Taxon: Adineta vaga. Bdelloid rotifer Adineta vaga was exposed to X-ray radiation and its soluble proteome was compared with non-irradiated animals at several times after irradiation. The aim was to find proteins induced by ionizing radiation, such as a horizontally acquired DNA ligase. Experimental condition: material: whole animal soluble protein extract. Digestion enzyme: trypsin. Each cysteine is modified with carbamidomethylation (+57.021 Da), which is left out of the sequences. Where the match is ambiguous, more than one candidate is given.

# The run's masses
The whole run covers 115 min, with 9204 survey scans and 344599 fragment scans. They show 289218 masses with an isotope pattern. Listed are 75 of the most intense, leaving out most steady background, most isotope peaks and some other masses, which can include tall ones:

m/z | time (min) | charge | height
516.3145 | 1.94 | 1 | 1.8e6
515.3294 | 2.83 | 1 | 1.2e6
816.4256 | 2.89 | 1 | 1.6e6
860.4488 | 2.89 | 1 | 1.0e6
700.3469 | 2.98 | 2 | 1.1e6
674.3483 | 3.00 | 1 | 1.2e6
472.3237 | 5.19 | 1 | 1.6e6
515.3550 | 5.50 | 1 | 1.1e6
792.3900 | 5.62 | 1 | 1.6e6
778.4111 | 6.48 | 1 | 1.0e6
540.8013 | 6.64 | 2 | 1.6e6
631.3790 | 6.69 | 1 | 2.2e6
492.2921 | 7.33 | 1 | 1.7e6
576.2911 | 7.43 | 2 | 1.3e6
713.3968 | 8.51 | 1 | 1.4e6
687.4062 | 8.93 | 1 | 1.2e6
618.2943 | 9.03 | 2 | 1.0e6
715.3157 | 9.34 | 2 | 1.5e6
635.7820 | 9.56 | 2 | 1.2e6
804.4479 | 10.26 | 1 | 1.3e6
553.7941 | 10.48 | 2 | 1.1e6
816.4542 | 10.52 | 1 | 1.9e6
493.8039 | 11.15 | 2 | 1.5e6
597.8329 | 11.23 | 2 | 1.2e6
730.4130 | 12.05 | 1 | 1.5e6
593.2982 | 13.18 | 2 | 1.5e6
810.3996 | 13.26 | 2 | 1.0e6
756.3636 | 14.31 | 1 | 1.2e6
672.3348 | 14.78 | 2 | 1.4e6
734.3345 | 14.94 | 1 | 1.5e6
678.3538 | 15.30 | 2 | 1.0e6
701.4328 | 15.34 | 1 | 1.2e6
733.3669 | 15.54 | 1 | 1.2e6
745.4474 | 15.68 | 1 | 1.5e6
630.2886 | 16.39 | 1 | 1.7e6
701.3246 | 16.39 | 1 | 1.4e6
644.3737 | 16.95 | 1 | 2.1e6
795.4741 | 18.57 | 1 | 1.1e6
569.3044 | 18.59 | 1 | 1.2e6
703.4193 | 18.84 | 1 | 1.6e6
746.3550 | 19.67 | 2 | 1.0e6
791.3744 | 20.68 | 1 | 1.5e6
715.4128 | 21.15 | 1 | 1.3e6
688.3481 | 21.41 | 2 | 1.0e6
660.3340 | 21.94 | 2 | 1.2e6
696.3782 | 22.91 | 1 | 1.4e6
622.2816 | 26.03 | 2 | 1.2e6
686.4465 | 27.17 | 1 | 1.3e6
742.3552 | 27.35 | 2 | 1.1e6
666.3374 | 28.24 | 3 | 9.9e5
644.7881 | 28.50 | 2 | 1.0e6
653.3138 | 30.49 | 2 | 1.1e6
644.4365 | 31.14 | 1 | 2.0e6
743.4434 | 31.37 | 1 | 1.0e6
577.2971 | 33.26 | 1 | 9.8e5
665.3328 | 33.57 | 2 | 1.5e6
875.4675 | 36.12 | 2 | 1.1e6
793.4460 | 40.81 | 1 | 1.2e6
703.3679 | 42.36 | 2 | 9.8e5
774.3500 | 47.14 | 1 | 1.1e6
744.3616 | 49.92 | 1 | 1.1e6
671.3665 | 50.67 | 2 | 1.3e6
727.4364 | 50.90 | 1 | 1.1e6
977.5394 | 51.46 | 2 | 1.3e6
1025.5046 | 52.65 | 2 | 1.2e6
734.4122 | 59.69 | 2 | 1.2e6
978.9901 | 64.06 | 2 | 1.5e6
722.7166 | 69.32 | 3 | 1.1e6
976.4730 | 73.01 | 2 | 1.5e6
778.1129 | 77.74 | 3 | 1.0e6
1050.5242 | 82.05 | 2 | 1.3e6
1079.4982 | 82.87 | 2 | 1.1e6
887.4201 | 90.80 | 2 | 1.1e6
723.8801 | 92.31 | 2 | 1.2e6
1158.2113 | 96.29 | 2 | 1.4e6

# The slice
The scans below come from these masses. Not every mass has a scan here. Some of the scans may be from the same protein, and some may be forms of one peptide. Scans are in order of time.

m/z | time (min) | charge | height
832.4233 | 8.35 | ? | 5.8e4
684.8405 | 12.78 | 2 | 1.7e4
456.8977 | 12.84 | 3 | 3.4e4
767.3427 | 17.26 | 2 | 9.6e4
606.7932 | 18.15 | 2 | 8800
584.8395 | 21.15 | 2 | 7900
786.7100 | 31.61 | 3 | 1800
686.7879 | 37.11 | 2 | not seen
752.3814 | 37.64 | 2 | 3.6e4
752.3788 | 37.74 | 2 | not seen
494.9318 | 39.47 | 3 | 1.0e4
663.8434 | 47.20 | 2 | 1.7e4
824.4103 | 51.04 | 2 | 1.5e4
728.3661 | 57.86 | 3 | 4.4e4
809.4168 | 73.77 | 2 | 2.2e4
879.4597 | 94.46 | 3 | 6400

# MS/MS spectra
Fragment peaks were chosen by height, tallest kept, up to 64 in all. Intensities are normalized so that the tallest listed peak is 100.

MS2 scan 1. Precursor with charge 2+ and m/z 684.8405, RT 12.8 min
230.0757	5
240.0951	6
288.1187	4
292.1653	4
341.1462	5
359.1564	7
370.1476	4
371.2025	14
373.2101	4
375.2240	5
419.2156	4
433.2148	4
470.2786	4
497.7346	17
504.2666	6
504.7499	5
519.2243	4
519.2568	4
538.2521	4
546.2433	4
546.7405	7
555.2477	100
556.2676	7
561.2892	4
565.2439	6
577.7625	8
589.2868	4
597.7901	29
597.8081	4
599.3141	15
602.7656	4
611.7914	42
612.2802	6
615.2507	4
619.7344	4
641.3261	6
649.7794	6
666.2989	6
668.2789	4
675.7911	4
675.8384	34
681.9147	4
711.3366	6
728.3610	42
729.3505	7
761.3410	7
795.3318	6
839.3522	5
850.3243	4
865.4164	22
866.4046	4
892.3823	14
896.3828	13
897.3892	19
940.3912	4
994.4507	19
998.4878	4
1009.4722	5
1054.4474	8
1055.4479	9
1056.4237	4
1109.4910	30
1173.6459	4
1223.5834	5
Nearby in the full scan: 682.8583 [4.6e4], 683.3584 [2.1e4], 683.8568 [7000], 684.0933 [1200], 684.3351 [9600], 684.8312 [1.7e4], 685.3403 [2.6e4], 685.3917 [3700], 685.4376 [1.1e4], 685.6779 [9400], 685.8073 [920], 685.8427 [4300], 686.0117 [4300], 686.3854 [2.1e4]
Assignments: 371.2025 -> b3; 375.2240 -> y3; 433.2148 -> b7++; 470.2786 -> b4; 497.7346 -> b8++; 504.2666 -> y4; 546.2433 -> b9-H2O++; 546.7405 -> b9-NH3++; 555.2477 -> b9++; 597.7901 -> y10-H2O++; 599.3141 -> b5; 611.7914 -> b10++; 641.3261 -> y5; 675.8384 -> precursor-H2O++; 711.3366 -> b6-NH3; 728.3610 -> b6; 865.4164 -> b7; 994.4507 -> b8; 998.4878 -> y8; 1109.4910 -> b9
Rank 1: RVDVEEHEDIK 0.99

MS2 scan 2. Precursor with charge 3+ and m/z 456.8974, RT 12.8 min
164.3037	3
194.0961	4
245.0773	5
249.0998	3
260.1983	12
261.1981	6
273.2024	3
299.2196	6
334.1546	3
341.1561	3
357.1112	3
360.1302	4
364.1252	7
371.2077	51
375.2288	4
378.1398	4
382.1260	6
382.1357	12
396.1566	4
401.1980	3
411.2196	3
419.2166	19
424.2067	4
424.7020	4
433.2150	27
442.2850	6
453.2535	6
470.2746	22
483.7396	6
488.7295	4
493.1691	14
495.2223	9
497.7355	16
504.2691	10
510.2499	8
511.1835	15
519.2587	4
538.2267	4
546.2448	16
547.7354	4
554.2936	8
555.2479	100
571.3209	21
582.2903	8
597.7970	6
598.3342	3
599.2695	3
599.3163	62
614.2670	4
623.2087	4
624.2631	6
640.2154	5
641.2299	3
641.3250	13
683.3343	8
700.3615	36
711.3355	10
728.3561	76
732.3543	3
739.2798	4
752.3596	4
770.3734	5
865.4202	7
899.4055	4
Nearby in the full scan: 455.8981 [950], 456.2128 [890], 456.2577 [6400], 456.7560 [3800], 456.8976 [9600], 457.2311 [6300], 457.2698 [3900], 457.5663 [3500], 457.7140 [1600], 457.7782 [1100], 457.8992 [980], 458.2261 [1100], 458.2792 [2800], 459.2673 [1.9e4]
Same neutral mass as scan 1, at another charge and at about the same time. Shared peaks include scan 1's b6, b7, b7++, b8++, b9++, y3, y4 and y5.
Assignments: 245.0773 -> internal ED; 260.1983 -> y2; 364.1252 -> internal HED-H2O; 371.2077 -> b3; 375.2288 -> y3; 378.1398 -> internal EEH-H2O; 382.1357 -> internal HED; 396.1566 -> internal EEH; 424.2067 -> b7-H2O++; 424.7020 -> b7-NH3++; 433.2150 -> b7++; 453.2535 -> b4-NH3; 470.2746 -> b4; 488.7295 -> b8-H2O++; 495.2223 -> internal VEEH; 497.7355 -> b8++; 504.2691 -> y4; 511.1835 -> internal EHED; 546.2448 -> b9-H2O++; 555.2479 -> b9++; 571.3209 -> a5; 582.2903 -> b5-NH3; 597.7970 -> y10-H2O++; 599.3163 -> b5; 641.3250 -> y5; 700.3615 -> a6; 711.3355 -> b6-NH3; 728.3561 -> b6; 752.3596 -> y6-H2O; 770.3734 -> y6; 865.4202 -> b7; 899.4055 -> y7
Rank 1: RVDVEEHEDIK 0.99

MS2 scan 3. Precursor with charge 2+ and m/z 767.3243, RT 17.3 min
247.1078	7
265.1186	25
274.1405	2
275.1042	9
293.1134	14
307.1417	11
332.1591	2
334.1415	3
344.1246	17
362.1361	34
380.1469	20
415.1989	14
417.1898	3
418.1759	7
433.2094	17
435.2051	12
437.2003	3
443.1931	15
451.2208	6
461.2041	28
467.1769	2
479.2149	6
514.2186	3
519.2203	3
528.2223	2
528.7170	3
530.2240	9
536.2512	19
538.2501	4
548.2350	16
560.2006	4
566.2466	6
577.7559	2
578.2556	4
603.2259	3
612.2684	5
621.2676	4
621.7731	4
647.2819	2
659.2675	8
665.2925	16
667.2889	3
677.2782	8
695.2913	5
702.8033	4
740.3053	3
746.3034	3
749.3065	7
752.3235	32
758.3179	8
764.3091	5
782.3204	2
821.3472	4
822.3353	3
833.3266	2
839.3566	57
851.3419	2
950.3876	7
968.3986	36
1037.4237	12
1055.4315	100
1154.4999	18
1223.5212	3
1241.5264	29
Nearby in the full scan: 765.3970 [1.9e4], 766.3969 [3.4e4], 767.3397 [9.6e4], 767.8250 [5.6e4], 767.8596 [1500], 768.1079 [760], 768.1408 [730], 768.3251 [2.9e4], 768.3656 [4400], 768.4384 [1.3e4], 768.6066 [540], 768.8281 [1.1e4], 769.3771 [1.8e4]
Assignments: 265.1186 -> a2; 275.1042 -> b2-H2O; 293.1134 -> b2; 307.1417 -> y2; 362.1361 -> b3-H2O; 380.1469 -> b3; 417.1898 -> y3-H2O; 418.1759 -> y3-NH3; 435.2051 -> y3; 451.2208 -> a4; 461.2041 -> b4-H2O; 479.2149 -> b4; 519.2203 -> y4-NH3; 528.2223 -> y9++; 536.2512 -> y4; 577.7559 -> y10++; 612.2684 -> y11-H2O++; 621.2676 -> y11++; 621.7731 -> y11++ 13C; 647.2819 -> y5-H2O; 665.2925 -> y5; 667.2889 -> a6; 677.2782 -> b6-H2O; 695.2913 -> b6; 702.8033 -> y12++; 752.3235 -> y6; 758.3179 -> precursor-H2O++; 764.3091 -> b7-H2O; 782.3204 -> b7; 821.3472 -> y7-H2O; 822.3353 -> y7-NH3; 839.3566 -> y7; 851.3419 -> b8-H2O; 1037.4237 -> y9-H2O; 1055.4315 -> y9; 1154.4999 -> y10; 1223.5212 -> y11-H2O; 1241.5264 -> y11
Rank 1: EYSVTDSSETQCK 0.99

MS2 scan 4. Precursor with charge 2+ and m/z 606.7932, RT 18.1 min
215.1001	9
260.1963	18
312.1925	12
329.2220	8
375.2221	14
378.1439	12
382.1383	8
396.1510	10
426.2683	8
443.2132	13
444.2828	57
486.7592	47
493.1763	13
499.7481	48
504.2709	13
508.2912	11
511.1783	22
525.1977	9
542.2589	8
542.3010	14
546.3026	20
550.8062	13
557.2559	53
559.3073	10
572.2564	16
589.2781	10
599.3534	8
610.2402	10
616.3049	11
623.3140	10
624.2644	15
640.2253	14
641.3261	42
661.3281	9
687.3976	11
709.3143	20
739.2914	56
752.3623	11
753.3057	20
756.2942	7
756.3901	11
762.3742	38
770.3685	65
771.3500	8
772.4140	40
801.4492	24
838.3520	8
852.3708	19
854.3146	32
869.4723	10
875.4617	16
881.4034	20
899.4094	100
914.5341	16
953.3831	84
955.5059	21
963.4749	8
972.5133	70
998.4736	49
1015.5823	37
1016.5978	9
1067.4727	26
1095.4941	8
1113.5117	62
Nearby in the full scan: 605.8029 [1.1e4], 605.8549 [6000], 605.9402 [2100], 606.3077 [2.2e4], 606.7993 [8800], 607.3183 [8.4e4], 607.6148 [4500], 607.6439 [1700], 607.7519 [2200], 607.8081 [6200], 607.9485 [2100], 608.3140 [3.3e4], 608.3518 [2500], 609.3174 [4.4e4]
Compared with scan 1, the neutral mass is about 156.09 Da lighter. Shared peaks include that scan's y3, y4, y5 and y8. Shifted by that mass: that scan's b5 to 443.2132 (b4 here), b6 to 572.2564 (b5 here), b7 to 709.3143 (b6 here), b8 to 838.3520 (b7 here), b9 to 953.3831 (b8 here).
Assignments: 215.1001 -> b2; 260.1963 -> y2; 375.2221 -> y3; 382.1383 -> internal HED; 396.1510 -> internal EEH; 443.2132 -> b4; 499.7481 -> y8++; 504.2709 -> y4; 511.1783 -> internal EHED; 557.2559 -> y9++; 572.2564 -> b5; 623.3140 -> y5-H2O; 641.3261 -> y5; 709.3143 -> b6; 752.3623 -> y6-H2O; 770.3685 -> y6; 838.3520 -> b7; 881.4034 -> y7-H2O; 899.4094 -> y7; 953.3831 -> b8; 998.4736 -> y8; 1095.4941 -> y9-H2O; 1113.5117 -> y9
Rank 1: VDVEEHEDIK 0.99

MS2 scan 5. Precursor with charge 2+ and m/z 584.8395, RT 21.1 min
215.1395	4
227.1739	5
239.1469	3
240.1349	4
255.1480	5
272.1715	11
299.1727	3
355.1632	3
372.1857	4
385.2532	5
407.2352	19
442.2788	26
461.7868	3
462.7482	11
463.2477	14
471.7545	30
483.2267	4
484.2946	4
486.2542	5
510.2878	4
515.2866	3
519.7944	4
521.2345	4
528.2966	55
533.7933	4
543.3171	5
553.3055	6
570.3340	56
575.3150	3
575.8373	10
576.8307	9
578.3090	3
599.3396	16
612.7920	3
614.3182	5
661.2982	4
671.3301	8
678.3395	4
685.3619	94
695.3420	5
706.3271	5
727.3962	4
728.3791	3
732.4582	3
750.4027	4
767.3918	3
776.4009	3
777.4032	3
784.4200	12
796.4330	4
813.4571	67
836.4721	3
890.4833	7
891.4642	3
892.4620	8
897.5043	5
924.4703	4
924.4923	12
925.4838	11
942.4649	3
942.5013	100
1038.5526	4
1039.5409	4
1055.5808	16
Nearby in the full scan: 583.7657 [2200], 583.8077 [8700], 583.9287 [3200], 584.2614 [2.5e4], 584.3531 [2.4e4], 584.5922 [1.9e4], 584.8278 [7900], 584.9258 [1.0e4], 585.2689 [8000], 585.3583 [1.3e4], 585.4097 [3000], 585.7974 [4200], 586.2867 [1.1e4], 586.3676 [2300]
Assignments: 227.1739 -> b2; 255.1480 -> y2-NH3; 272.1715 -> y2; 385.2532 -> y3; 407.2352 -> y7++; 462.7482 -> y8-H2O++; 471.7545 -> y8++; 528.2966 -> y9++; 575.8373 -> precursor-H2O++; 767.3918 -> b7-NH3; 784.4200 -> b7; 796.4330 -> y7-NH3; 813.4571 -> y7; 897.5043 -> b8; 924.4923 -> y8-H2O; 942.5013 -> y8; 1038.5526 -> y9-NH3; 1055.5808 -> y9
Rank 1: LIENQSVIPR 0.35; else LINEQSVIPR 0.05; else other 0.60

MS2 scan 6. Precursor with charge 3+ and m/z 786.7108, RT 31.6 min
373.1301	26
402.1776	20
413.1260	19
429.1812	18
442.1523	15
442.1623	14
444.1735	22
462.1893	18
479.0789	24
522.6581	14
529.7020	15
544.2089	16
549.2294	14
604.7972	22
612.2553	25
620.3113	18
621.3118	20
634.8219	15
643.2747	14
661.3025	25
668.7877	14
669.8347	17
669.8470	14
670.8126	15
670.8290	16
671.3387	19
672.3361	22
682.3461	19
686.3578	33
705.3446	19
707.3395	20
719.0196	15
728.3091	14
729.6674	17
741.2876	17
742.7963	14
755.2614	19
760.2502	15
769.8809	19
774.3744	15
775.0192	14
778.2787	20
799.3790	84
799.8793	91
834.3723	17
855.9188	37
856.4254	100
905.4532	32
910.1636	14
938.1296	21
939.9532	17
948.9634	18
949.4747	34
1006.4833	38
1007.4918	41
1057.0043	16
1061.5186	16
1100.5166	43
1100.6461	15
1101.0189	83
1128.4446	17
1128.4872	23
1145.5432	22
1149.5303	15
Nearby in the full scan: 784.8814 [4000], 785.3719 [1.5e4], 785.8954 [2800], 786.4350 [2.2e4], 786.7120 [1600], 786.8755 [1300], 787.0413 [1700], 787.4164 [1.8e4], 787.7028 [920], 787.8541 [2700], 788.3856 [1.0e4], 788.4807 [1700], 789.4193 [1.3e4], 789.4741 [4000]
Assignments: 444.1735 -> b5-H2O; 462.1893 -> b5; 670.8126 -> y12++; 686.3578 -> y6; 799.3790 -> y14++; 799.8793 -> y14++ 13C; 855.9188 -> y15++; 905.4532 -> y16++; 939.9532 -> y17-H2O++; 948.9634 -> y17++; 1006.4833 -> y18++; 1057.0043 -> y19++; 1100.5166 -> y20++; 1101.0189 -> y20++ 13C
Rank 1: ASSTDSVLWATHQSNSSSSHLR 0.90

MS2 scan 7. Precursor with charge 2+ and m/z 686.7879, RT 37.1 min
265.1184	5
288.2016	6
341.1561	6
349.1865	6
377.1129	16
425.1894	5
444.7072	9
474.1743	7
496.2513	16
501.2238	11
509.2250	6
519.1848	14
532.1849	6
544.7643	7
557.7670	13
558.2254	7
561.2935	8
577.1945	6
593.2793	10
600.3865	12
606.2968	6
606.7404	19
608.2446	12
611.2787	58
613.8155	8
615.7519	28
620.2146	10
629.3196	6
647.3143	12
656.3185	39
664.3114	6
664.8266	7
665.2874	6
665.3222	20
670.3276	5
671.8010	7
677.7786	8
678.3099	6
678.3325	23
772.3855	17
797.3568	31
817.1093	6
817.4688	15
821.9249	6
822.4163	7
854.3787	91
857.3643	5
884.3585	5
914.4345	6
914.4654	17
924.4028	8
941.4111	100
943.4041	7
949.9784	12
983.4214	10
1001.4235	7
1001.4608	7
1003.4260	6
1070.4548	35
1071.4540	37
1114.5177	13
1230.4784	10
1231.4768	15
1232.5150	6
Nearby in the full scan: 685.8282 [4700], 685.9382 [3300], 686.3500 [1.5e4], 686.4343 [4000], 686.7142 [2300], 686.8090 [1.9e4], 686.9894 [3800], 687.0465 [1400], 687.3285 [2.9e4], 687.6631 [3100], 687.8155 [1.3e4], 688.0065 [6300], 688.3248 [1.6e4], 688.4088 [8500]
Assignments: 349.1865 -> y3; 377.1129 -> internal CES; 496.2513 -> y4; 519.1848 -> b5; 606.7404 -> y10-H2O++; 611.2787 -> y5; 615.7519 -> y10++; 677.7786 -> precursor-H2O++; 797.3568 -> y6; 854.3787 -> y7; 941.4111 -> y8; 1070.4548 -> y9; 1071.4540 -> y9 13C; 1230.4784 -> y10; 1231.4768 -> y10 13C
Rank 1: AACESGWDFSSR 0.99

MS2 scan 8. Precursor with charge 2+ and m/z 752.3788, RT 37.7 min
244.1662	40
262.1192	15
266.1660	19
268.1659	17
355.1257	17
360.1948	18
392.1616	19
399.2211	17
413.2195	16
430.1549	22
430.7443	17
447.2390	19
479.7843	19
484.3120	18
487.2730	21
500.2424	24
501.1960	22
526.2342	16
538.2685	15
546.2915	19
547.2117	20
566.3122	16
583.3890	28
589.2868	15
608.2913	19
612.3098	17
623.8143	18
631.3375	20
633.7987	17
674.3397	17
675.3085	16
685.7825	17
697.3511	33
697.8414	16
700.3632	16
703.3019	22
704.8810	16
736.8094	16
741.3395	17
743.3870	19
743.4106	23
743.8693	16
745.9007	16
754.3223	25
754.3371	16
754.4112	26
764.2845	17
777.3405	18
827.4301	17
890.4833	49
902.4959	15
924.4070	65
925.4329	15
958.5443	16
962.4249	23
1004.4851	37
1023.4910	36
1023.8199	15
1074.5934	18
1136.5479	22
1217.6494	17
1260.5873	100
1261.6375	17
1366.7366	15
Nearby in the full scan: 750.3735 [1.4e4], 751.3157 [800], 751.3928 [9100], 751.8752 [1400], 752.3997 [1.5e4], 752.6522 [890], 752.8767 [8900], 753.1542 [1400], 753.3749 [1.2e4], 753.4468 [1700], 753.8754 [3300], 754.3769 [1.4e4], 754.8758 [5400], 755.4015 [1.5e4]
Assignments: 244.1662 -> y2; 355.1257 -> b3-H2O; 430.1549 -> b4; 501.1960 -> b5; 566.3122 -> y10++; 612.3098 -> y5-H2O; 743.4106 -> y6; 743.8693 -> precursor-NH3++; 890.4833 -> y7; 1074.5934 -> y9; 1260.5873 -> b11
Rank 1: DEQGAIFIDRDPK 0.99

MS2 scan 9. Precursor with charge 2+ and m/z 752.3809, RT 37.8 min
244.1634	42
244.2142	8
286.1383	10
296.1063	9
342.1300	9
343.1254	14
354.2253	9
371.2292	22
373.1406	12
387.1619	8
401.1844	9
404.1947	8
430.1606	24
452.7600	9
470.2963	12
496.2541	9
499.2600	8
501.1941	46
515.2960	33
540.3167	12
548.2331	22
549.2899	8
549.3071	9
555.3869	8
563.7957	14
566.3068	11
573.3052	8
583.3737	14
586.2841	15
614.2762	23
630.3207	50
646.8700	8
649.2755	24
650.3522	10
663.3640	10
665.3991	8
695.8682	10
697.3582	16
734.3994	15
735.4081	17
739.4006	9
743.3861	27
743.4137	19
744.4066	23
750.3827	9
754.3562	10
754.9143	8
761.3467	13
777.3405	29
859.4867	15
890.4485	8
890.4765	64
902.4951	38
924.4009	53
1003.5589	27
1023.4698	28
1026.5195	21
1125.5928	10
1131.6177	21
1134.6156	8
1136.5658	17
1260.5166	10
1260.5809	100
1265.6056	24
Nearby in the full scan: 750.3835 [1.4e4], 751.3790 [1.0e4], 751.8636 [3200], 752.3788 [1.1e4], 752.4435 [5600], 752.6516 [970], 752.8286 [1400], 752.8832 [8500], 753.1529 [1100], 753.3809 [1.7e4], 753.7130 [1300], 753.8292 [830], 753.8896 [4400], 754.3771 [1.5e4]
Same precursor as scan 8 and at about the same time. Shared peaks include that scan's b4, b5, b11, y2, y6, y7 and y10++.
Assignments: 244.1634 -> y2; 373.1406 -> b3; 387.1619 -> internal DRD; 430.1606 -> b4; 501.1941 -> b5; 515.2960 -> y4; 566.3068 -> y10++; 586.2841 -> a6; 614.2762 -> b6; 630.3207 -> y5; 743.4137 -> y6; 761.3467 -> b7; 890.4765 -> y7; 1003.5589 -> y8; 1131.6177 -> y10; 1260.5809 -> b11
Rank 1: DEQGAIFIDRDPK 0.99

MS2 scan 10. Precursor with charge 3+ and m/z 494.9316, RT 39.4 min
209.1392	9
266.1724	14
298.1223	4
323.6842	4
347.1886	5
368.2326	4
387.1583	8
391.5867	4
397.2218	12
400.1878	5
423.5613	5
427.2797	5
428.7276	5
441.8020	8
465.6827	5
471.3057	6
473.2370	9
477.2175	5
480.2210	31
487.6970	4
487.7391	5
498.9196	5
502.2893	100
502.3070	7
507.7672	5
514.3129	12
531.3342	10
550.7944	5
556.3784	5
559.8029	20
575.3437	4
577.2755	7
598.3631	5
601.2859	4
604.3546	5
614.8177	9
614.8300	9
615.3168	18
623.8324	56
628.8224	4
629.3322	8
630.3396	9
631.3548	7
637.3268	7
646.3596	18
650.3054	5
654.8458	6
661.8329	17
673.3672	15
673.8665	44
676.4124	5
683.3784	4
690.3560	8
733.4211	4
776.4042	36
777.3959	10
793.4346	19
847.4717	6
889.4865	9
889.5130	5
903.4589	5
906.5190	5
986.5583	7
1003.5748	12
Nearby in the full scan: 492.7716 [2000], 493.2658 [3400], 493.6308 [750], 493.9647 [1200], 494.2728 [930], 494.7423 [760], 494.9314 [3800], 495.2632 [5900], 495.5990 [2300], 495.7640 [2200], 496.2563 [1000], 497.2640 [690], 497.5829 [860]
Assignments: 209.1392 -> a2; 266.1724 -> y4++; 323.6842 -> y5++; 397.2218 -> y6++; 427.2797 -> y3-NH3; 473.2370 -> internal DPIF; 480.2210 -> b4; 502.2893 -> y8++; 514.3129 -> y4-NH3; 531.3342 -> y4; 550.7944 -> y9-H2O++; 559.8029 -> y9++; 577.2755 -> b5; 614.8300 -> y10-H2O++; 615.3168 -> y10-NH3++; 623.8324 -> y10++; 629.3322 -> y5-NH3; 646.3596 -> y5; 654.8458 -> b11++; 673.3672 -> y11++; 690.3560 -> b6; 776.4042 -> y6-NH3; 793.4346 -> y6; 889.4865 -> y7-NH3; 906.5190 -> y7; 1003.5748 -> y8
Rank 1: HVQDPIFDSLRR 0.99

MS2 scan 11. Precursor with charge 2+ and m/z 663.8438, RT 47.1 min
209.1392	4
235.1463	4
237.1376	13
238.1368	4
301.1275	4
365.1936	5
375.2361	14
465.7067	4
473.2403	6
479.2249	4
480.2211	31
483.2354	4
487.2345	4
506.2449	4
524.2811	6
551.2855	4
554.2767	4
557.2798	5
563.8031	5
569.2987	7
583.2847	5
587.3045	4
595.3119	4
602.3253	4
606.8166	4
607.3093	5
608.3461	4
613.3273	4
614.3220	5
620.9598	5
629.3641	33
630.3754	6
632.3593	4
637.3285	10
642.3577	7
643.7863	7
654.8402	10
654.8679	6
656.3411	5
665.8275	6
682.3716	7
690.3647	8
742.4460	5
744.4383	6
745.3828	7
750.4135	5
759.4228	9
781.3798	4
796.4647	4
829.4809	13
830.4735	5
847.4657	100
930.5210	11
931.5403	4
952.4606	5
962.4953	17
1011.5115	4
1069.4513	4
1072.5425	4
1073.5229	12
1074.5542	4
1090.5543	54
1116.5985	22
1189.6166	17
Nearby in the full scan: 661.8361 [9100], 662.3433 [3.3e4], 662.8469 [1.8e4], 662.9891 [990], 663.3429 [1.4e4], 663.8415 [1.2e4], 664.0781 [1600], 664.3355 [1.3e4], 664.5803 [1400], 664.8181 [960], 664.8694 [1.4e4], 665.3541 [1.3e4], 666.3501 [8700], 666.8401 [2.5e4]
Relative to scan 10, this peptide measures about 156.10 Da lighter. Shared peaks include scan 10's b4 and b6. Shifted by that mass, divided by the ion's charge: scan 10's y4 to 375.2361 (y3 here), y6 to 637.3285 (y5 here), y7 to 750.4135 (y6 here), y8 to 847.4657 (y7 here), y11++ to 595.3119 (y10++ here).
Assignments: 209.1392 -> a2; 237.1376 -> b2; 365.1936 -> b3; 375.2361 -> y3; 473.2403 -> y4-NH3; 480.2211 -> b4; 595.3119 -> y10++; 637.3285 -> y5; 654.8402 -> precursor-H2O++; 690.3647 -> b6; 750.4135 -> y6; 847.4657 -> y7; 952.4606 -> b8; 962.4953 -> y8; 1072.5425 -> y9-H2O; 1073.5229 -> y9-NH3; 1090.5543 -> y9; 1189.6166 -> y10
Rank 1: HVQDPIFDSLR 0.99

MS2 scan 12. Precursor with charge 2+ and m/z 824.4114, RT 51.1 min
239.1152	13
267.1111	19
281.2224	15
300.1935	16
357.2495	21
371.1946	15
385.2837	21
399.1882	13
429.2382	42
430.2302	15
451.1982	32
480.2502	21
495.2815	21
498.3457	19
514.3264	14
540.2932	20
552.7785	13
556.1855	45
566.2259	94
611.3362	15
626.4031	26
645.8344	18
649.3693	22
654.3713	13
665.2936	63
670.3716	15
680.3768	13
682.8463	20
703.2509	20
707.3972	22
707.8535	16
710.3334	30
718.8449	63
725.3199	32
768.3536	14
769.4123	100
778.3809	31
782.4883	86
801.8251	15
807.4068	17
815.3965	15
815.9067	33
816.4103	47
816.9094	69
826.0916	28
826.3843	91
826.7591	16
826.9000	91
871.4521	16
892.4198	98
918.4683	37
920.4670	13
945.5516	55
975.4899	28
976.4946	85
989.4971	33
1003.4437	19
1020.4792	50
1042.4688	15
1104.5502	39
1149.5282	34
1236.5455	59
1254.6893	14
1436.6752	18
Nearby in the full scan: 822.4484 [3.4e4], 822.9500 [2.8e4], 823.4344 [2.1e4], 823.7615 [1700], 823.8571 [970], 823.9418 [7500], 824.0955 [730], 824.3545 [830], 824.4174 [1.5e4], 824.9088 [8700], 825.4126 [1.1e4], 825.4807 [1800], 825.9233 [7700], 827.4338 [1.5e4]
Assignments: 239.1152 -> a2; 267.1111 -> b2; 498.3457 -> y4; 556.1855 -> b4; 611.3362 -> y10++; 626.4031 -> y5; 682.8463 -> y11-NH3++; 703.2509 -> b5; 782.4883 -> y7; 815.3965 -> precursor-H2O++; 945.5516 -> y8
Rank 1: HECEFYGVQPLIR 0.90
Likely interfering peptide: LVSLSEQNLVDCSGK [z=2] - 300.1935 -> b3; 451.1982 -> y4; 566.2259 -> y5; 665.2936 -> y6; 778.3809 -> y7; 871.4521 -> b8; 892.4198 -> y8; 1020.4792 -> y9; 1149.5282 -> y10; 1436.6752 -> y13

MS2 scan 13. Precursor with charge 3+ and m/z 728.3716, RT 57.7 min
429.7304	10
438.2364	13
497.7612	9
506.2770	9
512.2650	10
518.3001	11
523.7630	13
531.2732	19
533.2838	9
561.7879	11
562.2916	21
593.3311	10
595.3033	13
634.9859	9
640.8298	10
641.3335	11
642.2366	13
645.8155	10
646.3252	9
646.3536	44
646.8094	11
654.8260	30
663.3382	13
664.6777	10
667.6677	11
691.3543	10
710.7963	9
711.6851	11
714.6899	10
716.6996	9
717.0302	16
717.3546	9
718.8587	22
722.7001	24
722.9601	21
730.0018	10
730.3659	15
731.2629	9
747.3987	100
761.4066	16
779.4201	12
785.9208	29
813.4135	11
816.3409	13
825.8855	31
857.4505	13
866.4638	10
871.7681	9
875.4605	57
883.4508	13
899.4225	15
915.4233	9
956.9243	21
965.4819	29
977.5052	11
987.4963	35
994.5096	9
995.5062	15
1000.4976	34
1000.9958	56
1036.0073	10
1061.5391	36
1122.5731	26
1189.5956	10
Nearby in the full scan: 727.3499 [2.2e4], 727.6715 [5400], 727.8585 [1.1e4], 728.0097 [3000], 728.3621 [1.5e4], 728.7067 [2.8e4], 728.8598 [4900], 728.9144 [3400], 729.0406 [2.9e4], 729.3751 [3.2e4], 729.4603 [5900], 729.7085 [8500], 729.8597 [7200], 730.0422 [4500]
Assignments: 438.2364 -> y7++; 497.7612 -> b9++; 518.3001 -> y4; 531.2732 -> y8++; 561.7879 -> b10++; 595.3033 -> y9++; 645.8155 -> b11-H2O++; 646.3252 -> b11-NH3++; 646.3536 -> y5; 654.8260 -> b11++; 718.8587 -> b12++; 722.7001 -> precursor-NH3+++; 730.3659 -> y6-NH3; 747.3987 -> y6; 761.4066 -> b7-H2O; 779.4201 -> b7; 857.4505 -> y7-H2O; 866.4638 -> b8; 875.4605 -> y7; 994.5096 -> b9; 1061.5391 -> y8; 1122.5731 -> b10; 1189.5956 -> y9
Rank 1: VGVWHSLSQQWQTQELTR 0.90

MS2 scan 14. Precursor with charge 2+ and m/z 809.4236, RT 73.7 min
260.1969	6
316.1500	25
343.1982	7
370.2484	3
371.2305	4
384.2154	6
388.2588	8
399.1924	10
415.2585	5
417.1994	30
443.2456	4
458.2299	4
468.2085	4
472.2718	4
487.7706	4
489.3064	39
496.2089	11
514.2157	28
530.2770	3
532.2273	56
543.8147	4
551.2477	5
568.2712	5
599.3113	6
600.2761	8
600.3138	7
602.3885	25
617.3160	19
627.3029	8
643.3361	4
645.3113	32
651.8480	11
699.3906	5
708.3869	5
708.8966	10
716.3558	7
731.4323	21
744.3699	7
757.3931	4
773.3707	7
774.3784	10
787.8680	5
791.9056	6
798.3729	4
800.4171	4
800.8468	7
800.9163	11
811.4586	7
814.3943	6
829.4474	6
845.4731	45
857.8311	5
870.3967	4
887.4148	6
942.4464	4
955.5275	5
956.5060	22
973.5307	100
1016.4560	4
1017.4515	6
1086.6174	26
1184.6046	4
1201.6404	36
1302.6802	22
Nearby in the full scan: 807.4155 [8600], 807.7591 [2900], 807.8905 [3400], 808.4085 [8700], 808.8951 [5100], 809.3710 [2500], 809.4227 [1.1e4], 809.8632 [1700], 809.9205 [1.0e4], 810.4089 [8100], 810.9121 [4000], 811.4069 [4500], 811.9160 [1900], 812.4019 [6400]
Assignments: 343.1982 -> internal QTL; 399.1924 -> b4-H2O; 417.1994 -> b4; 514.2157 -> b5-H2O; 532.2273 -> b5; 543.8147 -> y9++; 617.3160 -> a6; 627.3029 -> b6-H2O; 645.3113 -> b6; 744.3699 -> y13-NH3++; 773.3707 -> b7; 800.4171 -> precursor-H2O++; 800.9163 -> precursor-NH3++; 845.4731 -> y7; 955.5275 -> y8-H2O; 956.5060 -> y8-NH3; 973.5307 -> y8; 1086.6174 -> y9; 1184.6046 -> y10-NH3; 1201.6404 -> y10
Rank 1: LSSEDIQQTLTNIR 0.65; else other 0.35

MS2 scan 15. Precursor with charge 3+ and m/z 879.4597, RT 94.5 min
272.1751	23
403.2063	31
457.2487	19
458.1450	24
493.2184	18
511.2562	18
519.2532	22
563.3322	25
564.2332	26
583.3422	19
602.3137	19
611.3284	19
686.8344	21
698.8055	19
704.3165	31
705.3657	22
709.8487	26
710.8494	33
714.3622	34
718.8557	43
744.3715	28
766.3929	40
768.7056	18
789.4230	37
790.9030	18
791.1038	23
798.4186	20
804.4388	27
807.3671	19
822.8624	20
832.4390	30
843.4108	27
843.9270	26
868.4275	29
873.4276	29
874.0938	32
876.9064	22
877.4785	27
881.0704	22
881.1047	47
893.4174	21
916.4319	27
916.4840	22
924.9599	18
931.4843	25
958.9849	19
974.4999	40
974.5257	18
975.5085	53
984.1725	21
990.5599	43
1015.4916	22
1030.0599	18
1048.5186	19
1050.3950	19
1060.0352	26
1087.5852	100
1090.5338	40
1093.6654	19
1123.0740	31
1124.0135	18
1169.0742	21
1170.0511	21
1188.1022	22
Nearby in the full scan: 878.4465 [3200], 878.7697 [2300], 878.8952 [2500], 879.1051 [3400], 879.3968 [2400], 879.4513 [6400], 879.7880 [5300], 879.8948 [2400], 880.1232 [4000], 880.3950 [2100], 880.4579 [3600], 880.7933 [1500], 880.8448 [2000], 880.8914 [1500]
Assignments: 563.3322 -> y5; 709.8487 -> b13-H2O++; 718.8557 -> b13++; 766.3929 -> b14-H2O++; 789.4230 -> y7; 974.4999 -> y9; 1087.5852 -> y10
Rank 1: DLHNISQLDLADTIINAPEVAFAR 0.60; else other 0.40

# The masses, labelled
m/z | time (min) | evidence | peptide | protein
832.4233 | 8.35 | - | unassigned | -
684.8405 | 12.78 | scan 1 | RVDVEEHEDIK | Uncharacterized protein (A0A813TKX2)
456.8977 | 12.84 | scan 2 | RVDVEEHEDIK | Uncharacterized protein (A0A813TKX2)
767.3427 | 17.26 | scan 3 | EYSVTDSSETQCK | Uncharacterized protein (A0A813TKX2)
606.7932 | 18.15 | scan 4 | VDVEEHEDIK | Uncharacterized protein (A0A813TKX2)
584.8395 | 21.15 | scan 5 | LIENQSVIPR (only a guess) | -
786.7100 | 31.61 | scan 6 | ASSTDSVLWATHQSNSSSSHLR | BTB domain-containing protein (A0A814QBS0)
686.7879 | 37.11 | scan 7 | AACESGWDFSSR | Trehalase (A0A815XVA5)
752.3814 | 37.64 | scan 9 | DEQGAIFIDRDPK | BTB domain-containing protein (A0A814QBS0)
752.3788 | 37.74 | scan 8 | DEQGAIFIDRDPK | BTB domain-containing protein (A0A814QBS0)
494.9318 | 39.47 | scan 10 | HVQDPIFDSLRR | 2-amino-3-carboxymuconate-6-semialdehyde decarboxylase (A0A815U8A4)
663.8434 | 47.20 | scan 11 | HVQDPIFDSLR | 2-amino-3-carboxymuconate-6-semialdehyde decarboxylase (A0A815U8A4)
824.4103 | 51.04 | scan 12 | HECEFYGVQPLIR | BTB domain-containing protein (A0A814QBS0)
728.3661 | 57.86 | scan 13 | VGVWHSLSQQWQTQELTR | BTB domain-containing protein (A0A814QBS0)
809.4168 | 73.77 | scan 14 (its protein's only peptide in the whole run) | LSSEDIQQTLTNIR (uncertain) | F-box domain-containing protein (A0A814B1Q7), if the peptide is right (rests on one peptide)
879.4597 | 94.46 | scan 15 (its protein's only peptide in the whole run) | DLHNISQLDLADTIINAPEVAFAR (uncertain) | Peptidase S1 domain-containing protein (A0A814HWJ2), if the peptide is right (rests on one peptide)

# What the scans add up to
- Scans 1, 2, 3 and 4: 3 peptides of Uncharacterized protein (JYZ213_LOCUS5860, A0A813TKX2, Adineta steineri). These scans cover residues 116-126 and 149-161 of its 269 residues.
- Scans 6, 8, 9, 12 and 13: 4 peptides of BTB domain-containing protein (EDS130_LOCUS12094, A0A814QBS0, Adineta ricciae). These scans cover residues 46-58, 84-96, 204-225 and 376-393 of its 744 residues.
- Scans 10 and 11: 2 peptides of 2-amino-3-carboxymuconate-6-semialdehyde decarboxylase (OKA104_LOCUS37956, A0A815U8A4, Adineta steineri). These scans cover residues 58-69 of its 312 residues.